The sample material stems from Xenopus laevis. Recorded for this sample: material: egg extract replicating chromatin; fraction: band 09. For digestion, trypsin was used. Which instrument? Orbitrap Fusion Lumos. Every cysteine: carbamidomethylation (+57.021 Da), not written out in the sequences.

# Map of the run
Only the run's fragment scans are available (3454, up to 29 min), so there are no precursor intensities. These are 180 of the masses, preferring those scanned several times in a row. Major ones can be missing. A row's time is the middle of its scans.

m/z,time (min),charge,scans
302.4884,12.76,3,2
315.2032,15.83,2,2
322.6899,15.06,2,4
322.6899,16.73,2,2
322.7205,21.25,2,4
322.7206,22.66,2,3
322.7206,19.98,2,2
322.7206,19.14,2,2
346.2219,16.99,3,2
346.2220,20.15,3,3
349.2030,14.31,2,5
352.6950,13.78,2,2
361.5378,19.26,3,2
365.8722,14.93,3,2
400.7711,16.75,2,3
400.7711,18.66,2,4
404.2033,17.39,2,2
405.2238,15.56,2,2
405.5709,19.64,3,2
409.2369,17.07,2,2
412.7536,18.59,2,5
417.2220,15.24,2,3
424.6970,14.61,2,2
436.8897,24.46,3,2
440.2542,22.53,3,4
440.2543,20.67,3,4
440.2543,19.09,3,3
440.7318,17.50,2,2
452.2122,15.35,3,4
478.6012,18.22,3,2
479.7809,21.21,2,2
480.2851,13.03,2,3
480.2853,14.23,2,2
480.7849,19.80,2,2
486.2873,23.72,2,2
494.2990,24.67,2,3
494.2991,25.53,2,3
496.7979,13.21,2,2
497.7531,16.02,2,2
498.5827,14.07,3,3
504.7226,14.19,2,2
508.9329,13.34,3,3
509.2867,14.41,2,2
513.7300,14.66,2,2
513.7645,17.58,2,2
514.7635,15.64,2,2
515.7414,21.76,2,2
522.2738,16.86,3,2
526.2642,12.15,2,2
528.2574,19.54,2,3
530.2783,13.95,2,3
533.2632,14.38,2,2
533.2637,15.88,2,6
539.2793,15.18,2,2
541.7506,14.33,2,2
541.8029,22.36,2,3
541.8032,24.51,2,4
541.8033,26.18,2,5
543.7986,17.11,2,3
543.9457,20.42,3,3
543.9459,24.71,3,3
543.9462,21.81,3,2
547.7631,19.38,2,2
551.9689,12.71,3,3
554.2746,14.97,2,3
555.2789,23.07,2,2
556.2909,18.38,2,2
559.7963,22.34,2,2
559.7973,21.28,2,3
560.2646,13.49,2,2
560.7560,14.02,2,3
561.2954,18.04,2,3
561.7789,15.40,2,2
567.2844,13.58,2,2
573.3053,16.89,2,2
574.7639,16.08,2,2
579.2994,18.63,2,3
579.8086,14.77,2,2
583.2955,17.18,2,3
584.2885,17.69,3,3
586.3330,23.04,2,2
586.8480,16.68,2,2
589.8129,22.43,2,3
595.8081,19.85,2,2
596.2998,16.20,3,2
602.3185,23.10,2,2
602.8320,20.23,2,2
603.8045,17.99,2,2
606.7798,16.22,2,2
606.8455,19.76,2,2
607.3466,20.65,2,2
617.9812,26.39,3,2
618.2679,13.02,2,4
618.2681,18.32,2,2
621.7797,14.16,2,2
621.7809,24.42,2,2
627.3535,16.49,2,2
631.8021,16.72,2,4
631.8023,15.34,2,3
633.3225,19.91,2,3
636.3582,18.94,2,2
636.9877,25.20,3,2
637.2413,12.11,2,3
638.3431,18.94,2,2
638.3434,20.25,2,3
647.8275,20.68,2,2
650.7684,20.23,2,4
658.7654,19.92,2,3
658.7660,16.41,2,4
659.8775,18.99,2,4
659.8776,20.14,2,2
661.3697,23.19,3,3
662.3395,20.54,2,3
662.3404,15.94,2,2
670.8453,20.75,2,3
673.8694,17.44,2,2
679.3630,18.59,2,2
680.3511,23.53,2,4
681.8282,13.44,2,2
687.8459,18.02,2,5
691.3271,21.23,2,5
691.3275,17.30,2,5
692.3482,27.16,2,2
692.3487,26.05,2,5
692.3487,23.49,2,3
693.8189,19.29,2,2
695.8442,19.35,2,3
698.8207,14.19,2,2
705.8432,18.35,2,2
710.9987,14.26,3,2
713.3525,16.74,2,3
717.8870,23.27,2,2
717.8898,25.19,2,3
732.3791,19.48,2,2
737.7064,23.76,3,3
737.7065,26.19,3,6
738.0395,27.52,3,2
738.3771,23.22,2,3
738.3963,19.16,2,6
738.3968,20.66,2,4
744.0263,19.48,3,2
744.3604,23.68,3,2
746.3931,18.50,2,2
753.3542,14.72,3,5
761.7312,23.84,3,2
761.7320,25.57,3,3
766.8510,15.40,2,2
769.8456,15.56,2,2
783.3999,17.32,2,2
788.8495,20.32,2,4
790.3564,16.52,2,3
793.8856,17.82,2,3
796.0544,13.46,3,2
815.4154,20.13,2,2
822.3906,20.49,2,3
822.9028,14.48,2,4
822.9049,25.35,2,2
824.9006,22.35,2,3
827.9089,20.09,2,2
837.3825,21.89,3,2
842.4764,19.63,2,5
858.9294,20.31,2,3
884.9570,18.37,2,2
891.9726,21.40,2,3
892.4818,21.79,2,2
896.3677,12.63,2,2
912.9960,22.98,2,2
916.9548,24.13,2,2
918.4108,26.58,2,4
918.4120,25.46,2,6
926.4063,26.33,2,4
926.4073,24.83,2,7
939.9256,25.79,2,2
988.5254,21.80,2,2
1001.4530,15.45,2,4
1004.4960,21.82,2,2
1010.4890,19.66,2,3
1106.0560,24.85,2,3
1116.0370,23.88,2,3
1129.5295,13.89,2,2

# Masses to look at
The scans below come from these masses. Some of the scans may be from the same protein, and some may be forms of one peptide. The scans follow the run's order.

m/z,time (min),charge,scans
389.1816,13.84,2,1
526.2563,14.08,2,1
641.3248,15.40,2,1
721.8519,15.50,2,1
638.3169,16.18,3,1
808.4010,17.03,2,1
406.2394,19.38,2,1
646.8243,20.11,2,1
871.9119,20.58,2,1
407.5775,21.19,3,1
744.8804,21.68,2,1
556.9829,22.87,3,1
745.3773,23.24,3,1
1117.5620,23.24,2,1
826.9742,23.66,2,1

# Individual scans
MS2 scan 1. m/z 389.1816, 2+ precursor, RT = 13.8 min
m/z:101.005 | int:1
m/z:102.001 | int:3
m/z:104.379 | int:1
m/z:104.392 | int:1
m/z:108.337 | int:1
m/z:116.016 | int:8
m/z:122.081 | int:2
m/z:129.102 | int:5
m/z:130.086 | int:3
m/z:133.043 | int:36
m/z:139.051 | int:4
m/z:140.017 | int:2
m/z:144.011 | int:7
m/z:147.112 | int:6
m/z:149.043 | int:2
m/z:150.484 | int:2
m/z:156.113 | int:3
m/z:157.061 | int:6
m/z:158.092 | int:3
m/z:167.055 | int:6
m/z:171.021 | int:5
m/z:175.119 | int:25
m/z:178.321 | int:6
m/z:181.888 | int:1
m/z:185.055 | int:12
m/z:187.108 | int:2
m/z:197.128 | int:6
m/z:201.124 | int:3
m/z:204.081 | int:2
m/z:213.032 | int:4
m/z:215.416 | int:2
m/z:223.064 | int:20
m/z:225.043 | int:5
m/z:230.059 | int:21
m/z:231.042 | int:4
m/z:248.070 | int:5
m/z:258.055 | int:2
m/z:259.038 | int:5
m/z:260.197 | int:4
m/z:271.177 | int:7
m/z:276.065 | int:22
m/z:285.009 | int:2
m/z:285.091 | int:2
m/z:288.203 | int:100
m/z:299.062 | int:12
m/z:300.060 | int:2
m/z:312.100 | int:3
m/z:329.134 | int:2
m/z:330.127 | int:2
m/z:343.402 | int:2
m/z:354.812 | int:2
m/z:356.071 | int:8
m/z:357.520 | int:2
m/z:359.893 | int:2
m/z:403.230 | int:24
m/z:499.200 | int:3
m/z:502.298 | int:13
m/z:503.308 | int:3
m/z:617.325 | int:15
Peaks accounted for: no assignments
Proposed peptides: unassigned

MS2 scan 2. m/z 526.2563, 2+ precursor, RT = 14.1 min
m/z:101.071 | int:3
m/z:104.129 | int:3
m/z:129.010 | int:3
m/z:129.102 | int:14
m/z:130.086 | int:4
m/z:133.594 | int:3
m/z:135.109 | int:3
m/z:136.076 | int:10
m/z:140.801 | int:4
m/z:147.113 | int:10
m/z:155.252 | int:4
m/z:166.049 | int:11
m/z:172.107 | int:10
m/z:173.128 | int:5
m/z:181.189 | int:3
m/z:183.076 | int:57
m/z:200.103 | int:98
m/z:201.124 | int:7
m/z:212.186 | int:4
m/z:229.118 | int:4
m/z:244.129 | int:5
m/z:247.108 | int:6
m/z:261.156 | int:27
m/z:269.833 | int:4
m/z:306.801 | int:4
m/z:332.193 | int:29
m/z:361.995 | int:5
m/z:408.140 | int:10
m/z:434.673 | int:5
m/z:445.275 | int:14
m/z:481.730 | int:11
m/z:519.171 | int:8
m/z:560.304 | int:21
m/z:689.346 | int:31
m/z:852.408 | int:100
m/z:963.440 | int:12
Peaks accounted for:
y1 +K 147.113
y2 +N 261.156
y3 +A 332.193
y4 +I 445.275
y5 +D 560.304
y6 +E 689.346
y7 +Y 852.408
b2 +AQ 200.103
y1-H2O 129.102
y1-NH3 130.086
y2-NH3 244.129
y8-NH3 963.440
y8-H2O^2 481.730
b2-NH3 183.076
a2 172.107
internal DI-CO 201.124
internal DI 229.118
internal YED 408.140
immonium Q 101.071
immonium Y 136.076
Proposed peptides:
1) AQYEDIANK	0.99
Protein: a variant or close relative of Keratin, type II cytoskeletal 8 (P08776)

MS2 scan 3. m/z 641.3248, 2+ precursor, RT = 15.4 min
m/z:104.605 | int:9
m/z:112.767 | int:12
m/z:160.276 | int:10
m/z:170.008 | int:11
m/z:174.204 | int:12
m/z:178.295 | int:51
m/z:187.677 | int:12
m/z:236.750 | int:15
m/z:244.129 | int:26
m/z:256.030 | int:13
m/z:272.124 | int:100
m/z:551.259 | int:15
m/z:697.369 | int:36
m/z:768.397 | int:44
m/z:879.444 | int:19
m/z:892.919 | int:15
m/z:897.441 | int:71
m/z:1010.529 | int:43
Peaks accounted for:
y6 697.369
y7 +A 768.397
y8 +E 897.441
y9 +I 1010.529
b3 +DGV 272.124
a3 244.129
Proposed peptides:
1) DGVIEAGINHEK	0.90
Protein: 26S proteasome non-ATPase regulatory subunit 3 (XELAEV_18043155mg, A0A974H2J6)

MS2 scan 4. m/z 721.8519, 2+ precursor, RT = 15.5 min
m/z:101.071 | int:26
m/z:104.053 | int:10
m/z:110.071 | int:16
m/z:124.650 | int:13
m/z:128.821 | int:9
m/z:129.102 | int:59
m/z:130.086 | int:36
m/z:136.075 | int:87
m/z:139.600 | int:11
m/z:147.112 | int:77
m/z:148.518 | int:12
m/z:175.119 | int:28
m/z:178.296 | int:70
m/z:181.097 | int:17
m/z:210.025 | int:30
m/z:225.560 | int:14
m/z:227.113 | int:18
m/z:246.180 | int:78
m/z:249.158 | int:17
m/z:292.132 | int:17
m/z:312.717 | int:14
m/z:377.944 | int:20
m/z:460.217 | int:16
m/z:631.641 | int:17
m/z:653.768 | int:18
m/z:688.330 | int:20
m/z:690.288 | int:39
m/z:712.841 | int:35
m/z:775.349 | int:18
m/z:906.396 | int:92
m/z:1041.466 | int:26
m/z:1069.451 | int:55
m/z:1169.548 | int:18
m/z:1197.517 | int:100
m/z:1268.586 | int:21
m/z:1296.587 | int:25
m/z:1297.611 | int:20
Peaks accounted for:
y1 +K 147.112
y2 +V 246.180
b4 460.217
b6 +VE 688.330
b7 +S 775.349
b8 +M 906.396
b9 +Y 1069.451
b10 +Q 1197.517
b11 +V 1296.587
y1-H2O 129.102
y1-NH3 130.086
b2-NH3 227.113
a9 1041.466
a11 1268.586
p-H2O^2 712.841
immonium Q 101.071
immonium M 104.053
immonium Y 136.075
Proposed peptides:
1) SRSEVESMYQVK	0.99
Protein: a variant or close relative of Keratin, type II cytoskeletal 8 (P08776)

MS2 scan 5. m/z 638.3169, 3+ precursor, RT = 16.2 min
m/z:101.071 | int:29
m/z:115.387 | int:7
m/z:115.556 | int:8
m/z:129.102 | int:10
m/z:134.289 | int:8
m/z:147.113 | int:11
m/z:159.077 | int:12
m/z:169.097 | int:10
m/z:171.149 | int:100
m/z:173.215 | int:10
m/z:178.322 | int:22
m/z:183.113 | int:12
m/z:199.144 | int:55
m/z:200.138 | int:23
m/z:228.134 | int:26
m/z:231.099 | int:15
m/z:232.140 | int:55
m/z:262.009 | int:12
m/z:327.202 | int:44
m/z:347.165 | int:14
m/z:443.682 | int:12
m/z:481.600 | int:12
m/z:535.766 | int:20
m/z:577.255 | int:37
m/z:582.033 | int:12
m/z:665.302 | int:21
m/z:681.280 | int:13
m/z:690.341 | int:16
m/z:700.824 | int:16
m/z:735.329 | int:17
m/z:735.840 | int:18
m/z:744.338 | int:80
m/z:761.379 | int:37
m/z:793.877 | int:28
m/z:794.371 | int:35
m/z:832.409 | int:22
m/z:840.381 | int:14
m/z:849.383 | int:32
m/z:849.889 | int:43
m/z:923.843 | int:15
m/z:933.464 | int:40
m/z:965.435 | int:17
Peaks accounted for:
y2 +GR 232.140
y3 +D 347.165
y5 +TE 577.255
y6 +L 690.341
y7 +A 761.379
y8 +A 832.409
y9 +T 933.464
y10^2 +H 535.766
y13^2 +GDS 665.302
y14^2 +A 700.824
y15^2 +S 744.338
y16^2 +V 793.877
b2 +VV 199.144
b3 +Q 327.202
y15-H2O^2 735.329
y17-NH3^2 849.383
a2 171.149
internal SA 159.077
internal VQ-CO 200.138
internal VQ 228.134
internal TE 231.099
immonium Q 101.071
y16^2 isotope 794.371
y17-NH3^2 isotope 849.889
Proposed peptides:
1) VVQVSAGDSHTAALTEDGR	0.99
Protein: Regulator of chromosome condensation (rcc1, P25183)

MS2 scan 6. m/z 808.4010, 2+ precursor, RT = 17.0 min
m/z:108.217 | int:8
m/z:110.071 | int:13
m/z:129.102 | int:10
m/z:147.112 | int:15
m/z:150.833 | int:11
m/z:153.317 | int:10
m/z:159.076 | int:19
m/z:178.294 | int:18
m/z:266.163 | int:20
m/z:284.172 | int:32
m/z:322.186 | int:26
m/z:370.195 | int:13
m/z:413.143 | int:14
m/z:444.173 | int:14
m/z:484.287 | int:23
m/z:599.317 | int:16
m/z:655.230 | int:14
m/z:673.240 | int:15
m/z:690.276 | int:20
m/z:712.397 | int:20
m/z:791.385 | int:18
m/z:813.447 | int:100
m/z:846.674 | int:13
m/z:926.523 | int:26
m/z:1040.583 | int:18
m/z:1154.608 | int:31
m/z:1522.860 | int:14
Peaks accounted for:
y1 +K 147.112
y2 +H 284.172
y4 +SL 484.287
y5 +D 599.317
y6 +L 712.397
y7 +T 813.447
y8 +I 926.523
y9 +N 1040.583
y10 +N 1154.608
b2 +AS 159.076
b7 690.276
y1-H2O 129.102
y2-H2O 266.163
b5-H2O 444.173
b7-NH3 673.240
immonium H 110.071
Proposed peptides:
1) ASSDTNNITLDSLHK	0.99
Protein: Actin-related protein 2/3 complex subunit 1B-A (arpc1b-a, Q7ZXD5) (or a close relative)

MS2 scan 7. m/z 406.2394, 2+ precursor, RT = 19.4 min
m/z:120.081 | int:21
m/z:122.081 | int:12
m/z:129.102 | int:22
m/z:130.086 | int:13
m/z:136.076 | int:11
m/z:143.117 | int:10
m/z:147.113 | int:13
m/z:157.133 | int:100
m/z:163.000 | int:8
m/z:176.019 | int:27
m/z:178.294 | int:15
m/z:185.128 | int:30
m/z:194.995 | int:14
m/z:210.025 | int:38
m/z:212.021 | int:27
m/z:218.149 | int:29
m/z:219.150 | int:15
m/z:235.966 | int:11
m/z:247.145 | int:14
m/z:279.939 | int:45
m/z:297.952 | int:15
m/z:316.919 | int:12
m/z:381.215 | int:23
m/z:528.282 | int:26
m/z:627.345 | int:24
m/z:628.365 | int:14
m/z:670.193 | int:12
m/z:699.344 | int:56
Peaks accounted for:
y1 +K 147.113
y2 +A 218.149
y3 +Y 381.215
y4 +F 528.282
y5 +V 627.345
b2 +AL 185.128
y1-H2O 129.102
y1-NH3 130.086
a2 157.133
internal VF-CO 219.150
internal VF 247.145
immonium F 120.081
immonium Y 136.076
Proposed peptides:
1) ALVFYAK	0.90
Protein: Afamin (LOC108711114, A0A8J1N0E0)

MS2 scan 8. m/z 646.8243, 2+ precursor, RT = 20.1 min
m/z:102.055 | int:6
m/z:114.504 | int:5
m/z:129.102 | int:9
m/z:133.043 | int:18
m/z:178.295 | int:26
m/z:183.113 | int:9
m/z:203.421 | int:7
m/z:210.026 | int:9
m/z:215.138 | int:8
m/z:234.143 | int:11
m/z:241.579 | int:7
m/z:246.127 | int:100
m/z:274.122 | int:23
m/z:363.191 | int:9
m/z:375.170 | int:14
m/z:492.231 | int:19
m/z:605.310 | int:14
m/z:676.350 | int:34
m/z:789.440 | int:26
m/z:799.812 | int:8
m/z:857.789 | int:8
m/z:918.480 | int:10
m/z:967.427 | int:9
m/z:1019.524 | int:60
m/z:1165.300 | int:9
Peaks accounted for:
y2 +SK 234.143
y3 +E 363.191
y4 +E 492.231
y5 +I 605.310
y6 +A 676.350
y7 +I 789.440
y8 +E 918.480
y9 +T 1019.524
b2 +CL 274.122
b3 +T 375.170
y1-H2O 129.102
a1 133.043
a2 246.127
internal LT 215.138
immonium E 102.055
Proposed peptides:
1) CLTEIAIEESK	0.99
Protein: Afamin (LOC108711114, A0A8J1N0E0)

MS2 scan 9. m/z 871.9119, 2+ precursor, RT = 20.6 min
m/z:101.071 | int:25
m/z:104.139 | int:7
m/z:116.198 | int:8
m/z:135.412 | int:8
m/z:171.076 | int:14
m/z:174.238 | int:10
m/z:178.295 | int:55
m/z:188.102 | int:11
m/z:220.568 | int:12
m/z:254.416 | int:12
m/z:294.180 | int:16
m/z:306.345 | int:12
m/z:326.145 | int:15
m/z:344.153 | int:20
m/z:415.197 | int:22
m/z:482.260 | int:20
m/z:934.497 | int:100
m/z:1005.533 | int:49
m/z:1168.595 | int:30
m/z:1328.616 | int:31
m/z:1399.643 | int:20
Peaks accounted for:
y2 +FK 294.180
y4 +TS 482.260
y8 934.497
y9 +A 1005.533
y10 +Y 1168.595
y11 +C 1328.616
y12 +A 1399.643
b3 +NTQ 344.153
b4 +A 415.197
b3-H2O 326.145
a2 188.102
immonium Q 101.071
Proposed peptides:
1) NTQACYAPQNLTSFK	0.99
Protein: Regulator of chromosome condensation (rcc1, P25183)

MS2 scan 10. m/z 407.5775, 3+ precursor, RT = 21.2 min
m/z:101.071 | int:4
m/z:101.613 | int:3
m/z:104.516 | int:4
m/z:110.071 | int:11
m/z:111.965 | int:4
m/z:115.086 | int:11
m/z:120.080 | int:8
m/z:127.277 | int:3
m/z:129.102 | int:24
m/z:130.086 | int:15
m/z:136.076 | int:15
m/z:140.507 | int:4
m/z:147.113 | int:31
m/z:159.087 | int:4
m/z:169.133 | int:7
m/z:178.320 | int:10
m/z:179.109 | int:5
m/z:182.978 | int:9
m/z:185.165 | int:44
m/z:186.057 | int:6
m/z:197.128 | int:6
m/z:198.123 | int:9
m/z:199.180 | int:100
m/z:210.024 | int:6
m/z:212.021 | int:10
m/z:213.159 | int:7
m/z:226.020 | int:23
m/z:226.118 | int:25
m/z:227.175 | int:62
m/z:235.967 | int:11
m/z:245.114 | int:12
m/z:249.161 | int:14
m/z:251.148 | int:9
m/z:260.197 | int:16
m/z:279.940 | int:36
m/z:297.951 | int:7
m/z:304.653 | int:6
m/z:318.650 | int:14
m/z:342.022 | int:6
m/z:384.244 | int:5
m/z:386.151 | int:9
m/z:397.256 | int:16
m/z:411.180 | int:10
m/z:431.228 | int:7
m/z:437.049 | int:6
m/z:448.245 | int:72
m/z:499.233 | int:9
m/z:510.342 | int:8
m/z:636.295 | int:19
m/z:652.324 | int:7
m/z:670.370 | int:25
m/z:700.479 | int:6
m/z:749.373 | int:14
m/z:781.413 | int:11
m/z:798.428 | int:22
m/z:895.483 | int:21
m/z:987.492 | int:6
Peaks accounted for:
y1 +K 147.113
y2 +L 260.197
y3 +H 397.256
y4 +I 510.342
y5 +C 670.370
y6 +Q 798.428
y7 +P 895.483
y7^2 448.245
b2 +LL 227.175
y1-H2O 129.102
y1-NH3 130.086
a2 199.180
internal VP-CO 169.133
internal LV-CO 185.165
internal VP 197.128
internal PQ-CO 198.123
internal LV 213.159
internal PQ 226.118
internal IH 251.148
internal PQC 386.151
internal CIH 411.180
internal PQCI 499.233
internal PQCIH 636.295
internal PQCIHL 749.373
immonium Q 101.071
immonium H 110.071
Proposed peptides:
1) LLVPQCIHLK	0.99
Protein: Regulator of chromosome condensation (rcc1, P25183)

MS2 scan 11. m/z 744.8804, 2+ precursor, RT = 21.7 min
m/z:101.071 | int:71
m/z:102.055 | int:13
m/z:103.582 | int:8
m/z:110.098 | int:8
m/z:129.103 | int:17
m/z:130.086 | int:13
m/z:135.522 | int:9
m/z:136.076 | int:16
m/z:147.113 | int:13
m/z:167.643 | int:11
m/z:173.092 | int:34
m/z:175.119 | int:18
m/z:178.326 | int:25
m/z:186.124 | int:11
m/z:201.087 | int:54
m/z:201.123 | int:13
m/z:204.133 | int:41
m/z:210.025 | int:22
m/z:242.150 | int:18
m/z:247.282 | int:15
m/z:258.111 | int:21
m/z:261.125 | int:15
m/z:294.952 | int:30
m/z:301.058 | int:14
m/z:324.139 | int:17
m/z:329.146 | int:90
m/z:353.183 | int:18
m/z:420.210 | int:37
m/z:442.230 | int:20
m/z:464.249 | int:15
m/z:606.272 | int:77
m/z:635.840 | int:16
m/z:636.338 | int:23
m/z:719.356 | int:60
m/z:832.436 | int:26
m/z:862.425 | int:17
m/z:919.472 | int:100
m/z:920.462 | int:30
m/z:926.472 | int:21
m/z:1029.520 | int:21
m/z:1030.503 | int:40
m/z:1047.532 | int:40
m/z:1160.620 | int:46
Peaks accounted for:
y1 +K 147.113
y2 +G 204.133
y4 +SE 420.210
y6 +GE 606.272
y7 +L 719.356
y8 +L 832.436
y9 +S 919.472
y10 +Q 1047.532
y11 +L 1160.620
b2 +AE 201.087
b3 +Q 329.146
b4 +L 442.230
y1-H2O 129.103
y1-NH3 130.086
y2-H2O 186.124
y10-H2O 1029.520
y10-NH3 1030.503
y12-H2O^2 635.840
a2 173.092
internal SL 201.123
internal QL 242.150
immonium Q 101.071
immonium E 102.055
y12-H2O^2 isotope 636.338
Proposed peptides:
1) AEQLQSLLGESEGK	0.99
Protein: WD repeat-containing protein 18 (wdr18.S, Q4QR01)

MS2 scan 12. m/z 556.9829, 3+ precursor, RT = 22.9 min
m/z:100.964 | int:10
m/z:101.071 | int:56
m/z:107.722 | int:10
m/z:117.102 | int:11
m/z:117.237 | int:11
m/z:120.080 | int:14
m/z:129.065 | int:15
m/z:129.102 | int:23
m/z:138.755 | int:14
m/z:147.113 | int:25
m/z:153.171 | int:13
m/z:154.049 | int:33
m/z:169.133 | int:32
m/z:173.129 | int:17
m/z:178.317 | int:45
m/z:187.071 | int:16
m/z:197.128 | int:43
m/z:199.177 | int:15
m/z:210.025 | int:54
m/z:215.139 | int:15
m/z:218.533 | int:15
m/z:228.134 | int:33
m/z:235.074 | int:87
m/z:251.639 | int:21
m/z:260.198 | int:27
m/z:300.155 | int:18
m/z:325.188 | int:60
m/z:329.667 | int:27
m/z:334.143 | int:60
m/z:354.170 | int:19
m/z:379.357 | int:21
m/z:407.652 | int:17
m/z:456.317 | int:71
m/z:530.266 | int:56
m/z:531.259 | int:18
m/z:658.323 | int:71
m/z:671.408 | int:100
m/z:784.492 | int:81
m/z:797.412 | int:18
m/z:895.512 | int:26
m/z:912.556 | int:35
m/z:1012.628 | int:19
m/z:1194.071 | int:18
Peaks accounted for:
y1 +K 147.113
y2 +I 260.198
y4 +PV 456.317
y6 +NT 671.408
y7 +I 784.492
y8 +Q 912.556
b2 +SM[Oxidation] 235.074
b3 +V 334.143
b5 +PV 530.266
b6 +Q 658.323
y1-H2O 129.102
internal VP-CO 169.133
internal VP 197.128
internal VQ 228.134
internal PVQ 325.188
immonium Q 101.071
Proposed peptides:
1) SM[Oxidation]VPVQVQINTPVIK	0.99
Protein: Regulator of chromosome condensation (rcc1, P25183)

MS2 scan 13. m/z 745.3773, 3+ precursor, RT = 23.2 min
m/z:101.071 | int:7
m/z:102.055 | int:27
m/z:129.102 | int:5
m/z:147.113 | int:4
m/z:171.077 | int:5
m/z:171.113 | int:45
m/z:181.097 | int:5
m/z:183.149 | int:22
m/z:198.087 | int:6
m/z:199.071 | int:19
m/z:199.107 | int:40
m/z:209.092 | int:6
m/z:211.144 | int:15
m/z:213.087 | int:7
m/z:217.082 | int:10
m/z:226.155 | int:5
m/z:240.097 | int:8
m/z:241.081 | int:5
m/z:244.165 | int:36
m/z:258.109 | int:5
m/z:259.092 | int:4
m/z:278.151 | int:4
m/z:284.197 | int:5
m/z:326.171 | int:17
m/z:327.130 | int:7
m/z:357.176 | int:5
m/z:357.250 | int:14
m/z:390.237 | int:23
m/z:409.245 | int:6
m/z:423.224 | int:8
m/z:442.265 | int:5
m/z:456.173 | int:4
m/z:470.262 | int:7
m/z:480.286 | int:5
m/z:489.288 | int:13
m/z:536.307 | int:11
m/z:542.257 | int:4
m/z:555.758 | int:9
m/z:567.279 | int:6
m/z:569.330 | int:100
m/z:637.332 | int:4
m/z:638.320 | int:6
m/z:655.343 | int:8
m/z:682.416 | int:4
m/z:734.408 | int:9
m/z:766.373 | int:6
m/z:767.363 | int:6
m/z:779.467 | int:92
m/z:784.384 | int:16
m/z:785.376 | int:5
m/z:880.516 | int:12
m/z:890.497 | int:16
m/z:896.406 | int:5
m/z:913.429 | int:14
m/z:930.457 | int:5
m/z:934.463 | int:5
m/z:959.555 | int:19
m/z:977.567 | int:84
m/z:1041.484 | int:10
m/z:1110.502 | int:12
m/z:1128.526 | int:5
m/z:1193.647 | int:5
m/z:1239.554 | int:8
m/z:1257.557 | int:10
Peaks accounted for:
y1 +K 147.113
y2 +P 244.165
y3 +L 357.250
y5 +PD 569.330
y6 +I 682.416
y7 +P 779.467
y7^2 390.237
y8 +T 880.516
y9 +P 977.567
y9^2 489.288
y11 +SE 1193.647
b2 +LG 171.113
b3 +L 284.197
b5 +GE 470.262
b7 +NA 655.343
b8 +E 784.384
b9 +E 913.429
b10 +Q 1041.484
b11 +S 1128.526
b12 +E 1257.557
y1-H2O 129.102
y2-H2O 226.155
y9-H2O 959.555
y9-H2O^2 480.286
b6-NH3 567.279
b7-H2O 637.332
b7-NH3 638.320
b8-H2O 766.373
b8-NH3 767.363
b9-NH3 896.406
b11-H2O 1110.502
b12-H2O 1239.554
a5 442.265
internal PT-H2O 181.097
internal PI-CO 183.149
internal SE-H2O 199.071
internal PT 199.107
internal PI 211.144
internal PD 213.087
internal SE 217.082
internal EQ-H2O 240.097
internal EE-H2O 241.081
internal EQ 258.109
internal EE 259.092
internal IPD 326.171
internal GLGE 357.176
internal PTPI 409.245
internal PIPD 423.224
internal PIPDL 536.307
immonium Q 101.071
immonium E 102.055
Proposed peptides:
1) LGLGENAEEQSEPTPIPDLPK	0.99
Protein: Regulator of chromosome condensation (rcc1, P25183)

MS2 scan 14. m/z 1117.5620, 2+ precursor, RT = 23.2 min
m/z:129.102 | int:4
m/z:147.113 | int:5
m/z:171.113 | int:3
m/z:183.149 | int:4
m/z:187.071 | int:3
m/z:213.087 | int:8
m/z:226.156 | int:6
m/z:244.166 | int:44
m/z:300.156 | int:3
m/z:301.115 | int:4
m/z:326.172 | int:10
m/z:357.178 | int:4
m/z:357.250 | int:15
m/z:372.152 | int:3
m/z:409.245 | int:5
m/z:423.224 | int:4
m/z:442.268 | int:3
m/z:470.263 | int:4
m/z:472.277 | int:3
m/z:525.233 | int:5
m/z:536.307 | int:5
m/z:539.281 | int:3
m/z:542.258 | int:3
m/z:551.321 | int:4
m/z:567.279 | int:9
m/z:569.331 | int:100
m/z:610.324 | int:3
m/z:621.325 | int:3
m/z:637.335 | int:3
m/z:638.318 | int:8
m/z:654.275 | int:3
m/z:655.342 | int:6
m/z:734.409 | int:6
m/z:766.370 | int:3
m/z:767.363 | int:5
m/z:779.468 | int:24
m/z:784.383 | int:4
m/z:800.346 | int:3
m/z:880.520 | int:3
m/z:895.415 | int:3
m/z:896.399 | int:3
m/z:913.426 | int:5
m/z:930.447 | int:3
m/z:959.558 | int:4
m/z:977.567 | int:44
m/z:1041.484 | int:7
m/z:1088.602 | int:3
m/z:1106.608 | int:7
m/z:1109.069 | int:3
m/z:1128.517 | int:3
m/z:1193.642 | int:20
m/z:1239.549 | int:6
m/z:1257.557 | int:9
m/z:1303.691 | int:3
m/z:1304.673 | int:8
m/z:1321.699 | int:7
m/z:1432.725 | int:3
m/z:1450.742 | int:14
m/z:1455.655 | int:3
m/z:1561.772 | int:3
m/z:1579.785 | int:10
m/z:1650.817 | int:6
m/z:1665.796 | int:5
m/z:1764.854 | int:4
The same neutral mass as scan 13, at another charge and at about the same time. Recurring here: scan 13's y1, y2, y3, y5, y7, y8, y9 and y11.
Peaks accounted for:
y1 +K 147.113
y2 +P 244.166
y3 +L 357.250
y4 +D 472.277
y5 +P 569.331
y7 +PI 779.468
y8 +T 880.520
y9 +P 977.567
y10 +E 1106.608
y11 +S 1193.642
y12 +Q 1321.699
y13 +E 1450.742
y14 +E 1579.785
y15 +A 1650.817
y16 +N 1764.854
b2 +LG 171.113
b5 +LGE 470.263
b7 +NA 655.342
b8 +E 784.383
b9 +E 913.426
b10 +Q 1041.484
b11 +S 1128.517
b12 +E 1257.557
b14 +PT 1455.655
b16 +PI 1665.796
y1-H2O 129.102
y2-H2O 226.156
y5-H2O 551.321
y9-H2O 959.558
y10-H2O 1088.602
y12-H2O 1303.691
y12-NH3 1304.673
y13-H2O 1432.725
y14-H2O 1561.772
b6-NH3 567.279
b7-H2O 637.335
b7-NH3 638.318
b8-H2O 766.370
b8-NH3 767.363
b9-H2O 895.415
b9-NH3 896.399
b12-H2O 1239.549
a5 442.268
internal GE 187.071
internal PD 213.087
internal LGE 300.156
internal GEN 301.115
internal IPD 326.172
internal GLGE 357.178
internal GENA 372.152
internal PTPI 409.245
internal PIPD 423.224
internal PIPDL 536.307
internal PTPIPD 621.325
Proposed peptides:
1) LGLGENAEEQSEPTPIPDLPK	0.99
Protein: Regulator of chromosome condensation (rcc1, P25183)

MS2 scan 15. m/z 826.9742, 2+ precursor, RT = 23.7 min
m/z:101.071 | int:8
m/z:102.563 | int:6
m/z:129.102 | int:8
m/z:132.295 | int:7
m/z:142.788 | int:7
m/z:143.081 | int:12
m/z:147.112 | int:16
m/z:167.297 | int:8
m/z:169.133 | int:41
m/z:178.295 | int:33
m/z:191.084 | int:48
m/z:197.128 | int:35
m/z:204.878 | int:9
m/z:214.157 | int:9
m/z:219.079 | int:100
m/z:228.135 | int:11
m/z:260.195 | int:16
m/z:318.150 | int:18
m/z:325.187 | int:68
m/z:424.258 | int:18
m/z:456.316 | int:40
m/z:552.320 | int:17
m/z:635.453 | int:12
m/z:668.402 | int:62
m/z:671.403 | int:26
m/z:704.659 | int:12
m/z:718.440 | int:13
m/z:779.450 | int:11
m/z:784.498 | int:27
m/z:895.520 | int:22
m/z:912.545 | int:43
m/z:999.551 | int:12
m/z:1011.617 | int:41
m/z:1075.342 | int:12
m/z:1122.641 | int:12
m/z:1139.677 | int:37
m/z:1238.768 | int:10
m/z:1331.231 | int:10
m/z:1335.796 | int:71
Compared with scan 12, the neutral mass is about 15.99 Da lighter. Recurring here: that scan's y1, y2, y4, y6, y7 and y8. Shifted by that mass: that scan's b2 to 219.079, b3 to 318.150.
Peaks accounted for:
y1 +K 147.112
y2 +I 260.195
y4 +PV 456.316
y6 +NT 671.403
y7 +I 784.498
y8 +Q 912.545
y9 +V 1011.617
y10 +Q 1139.677
y12 +PV 1335.796
y12^2 668.402
b2 +SM 219.079
b3 +V 318.150
y1-H2O 129.102
y8-NH3 895.520
y10-NH3 1122.641
a2 191.084
internal VP-CO 169.133
internal VP 197.128
internal VQ 228.135
internal PVQ 325.187
internal VPVQ 424.258
immonium Q 101.071
Proposed peptides:
1) SMVPVQVQINTPVIK	0.99
Protein: Regulator of chromosome condensation (rcc1, P25183)

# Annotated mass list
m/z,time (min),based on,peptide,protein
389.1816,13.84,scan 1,not assigned,-
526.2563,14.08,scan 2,AQYEDIANK,"a variant or close relative of Keratin, type II cytoskeletal 8 (P08776)"
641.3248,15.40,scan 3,DGVIEAGINHEK,26S proteasome non-ATPase regulatory subunit 3 (A0A974H2J6)
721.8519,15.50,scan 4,SRSEVESMYQVK,"a variant or close relative of Keratin, type II cytoskeletal 8 (P08776)"
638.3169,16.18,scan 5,VVQVSAGDSHTAALTEDGR,rcc1
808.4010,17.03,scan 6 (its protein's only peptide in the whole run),ASSDTNNITLDSLHK,arpc1b-a (or a close relative) (rests on one peptide)
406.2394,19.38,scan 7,ALVFYAK,Afamin (A0A8J1N0E0)
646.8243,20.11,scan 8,CLTEIAIEESK,Afamin (A0A8J1N0E0)
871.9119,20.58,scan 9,NTQACYAPQNLTSFK,rcc1
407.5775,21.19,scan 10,LLVPQCIHLK,rcc1
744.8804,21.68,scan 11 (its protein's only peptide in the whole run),AEQLQSLLGESEGK,wdr18.S (rests on one peptide)
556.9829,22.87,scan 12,SM[Oxidation]VPVQVQINTPVIK,rcc1
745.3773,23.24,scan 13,LGLGENAEEQSEPTPIPDLPK,rcc1
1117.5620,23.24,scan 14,LGLGENAEEQSEPTPIPDLPK,rcc1
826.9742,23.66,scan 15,SMVPVQVQINTPVIK,rcc1

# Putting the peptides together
- Scans 2 and 4: 2 peptides of Keratin, type II cytoskeletal 8 (P08776) or of its close relatives.
- Scans 5, 9, 10, 12, 13, 14 and 15: 5 peptides of Regulator of chromosome condensation (rcc1, P25183). These scans cover residues 127-145, 168-182, 229-238, 281-295 and 331-351 of its 424 residues.
- Scans 7 and 8: 2 peptides of Afamin (LOC108711114, A0A8J1N0E0). These scans cover residues 250-256 and 325-335 of its 409 residues.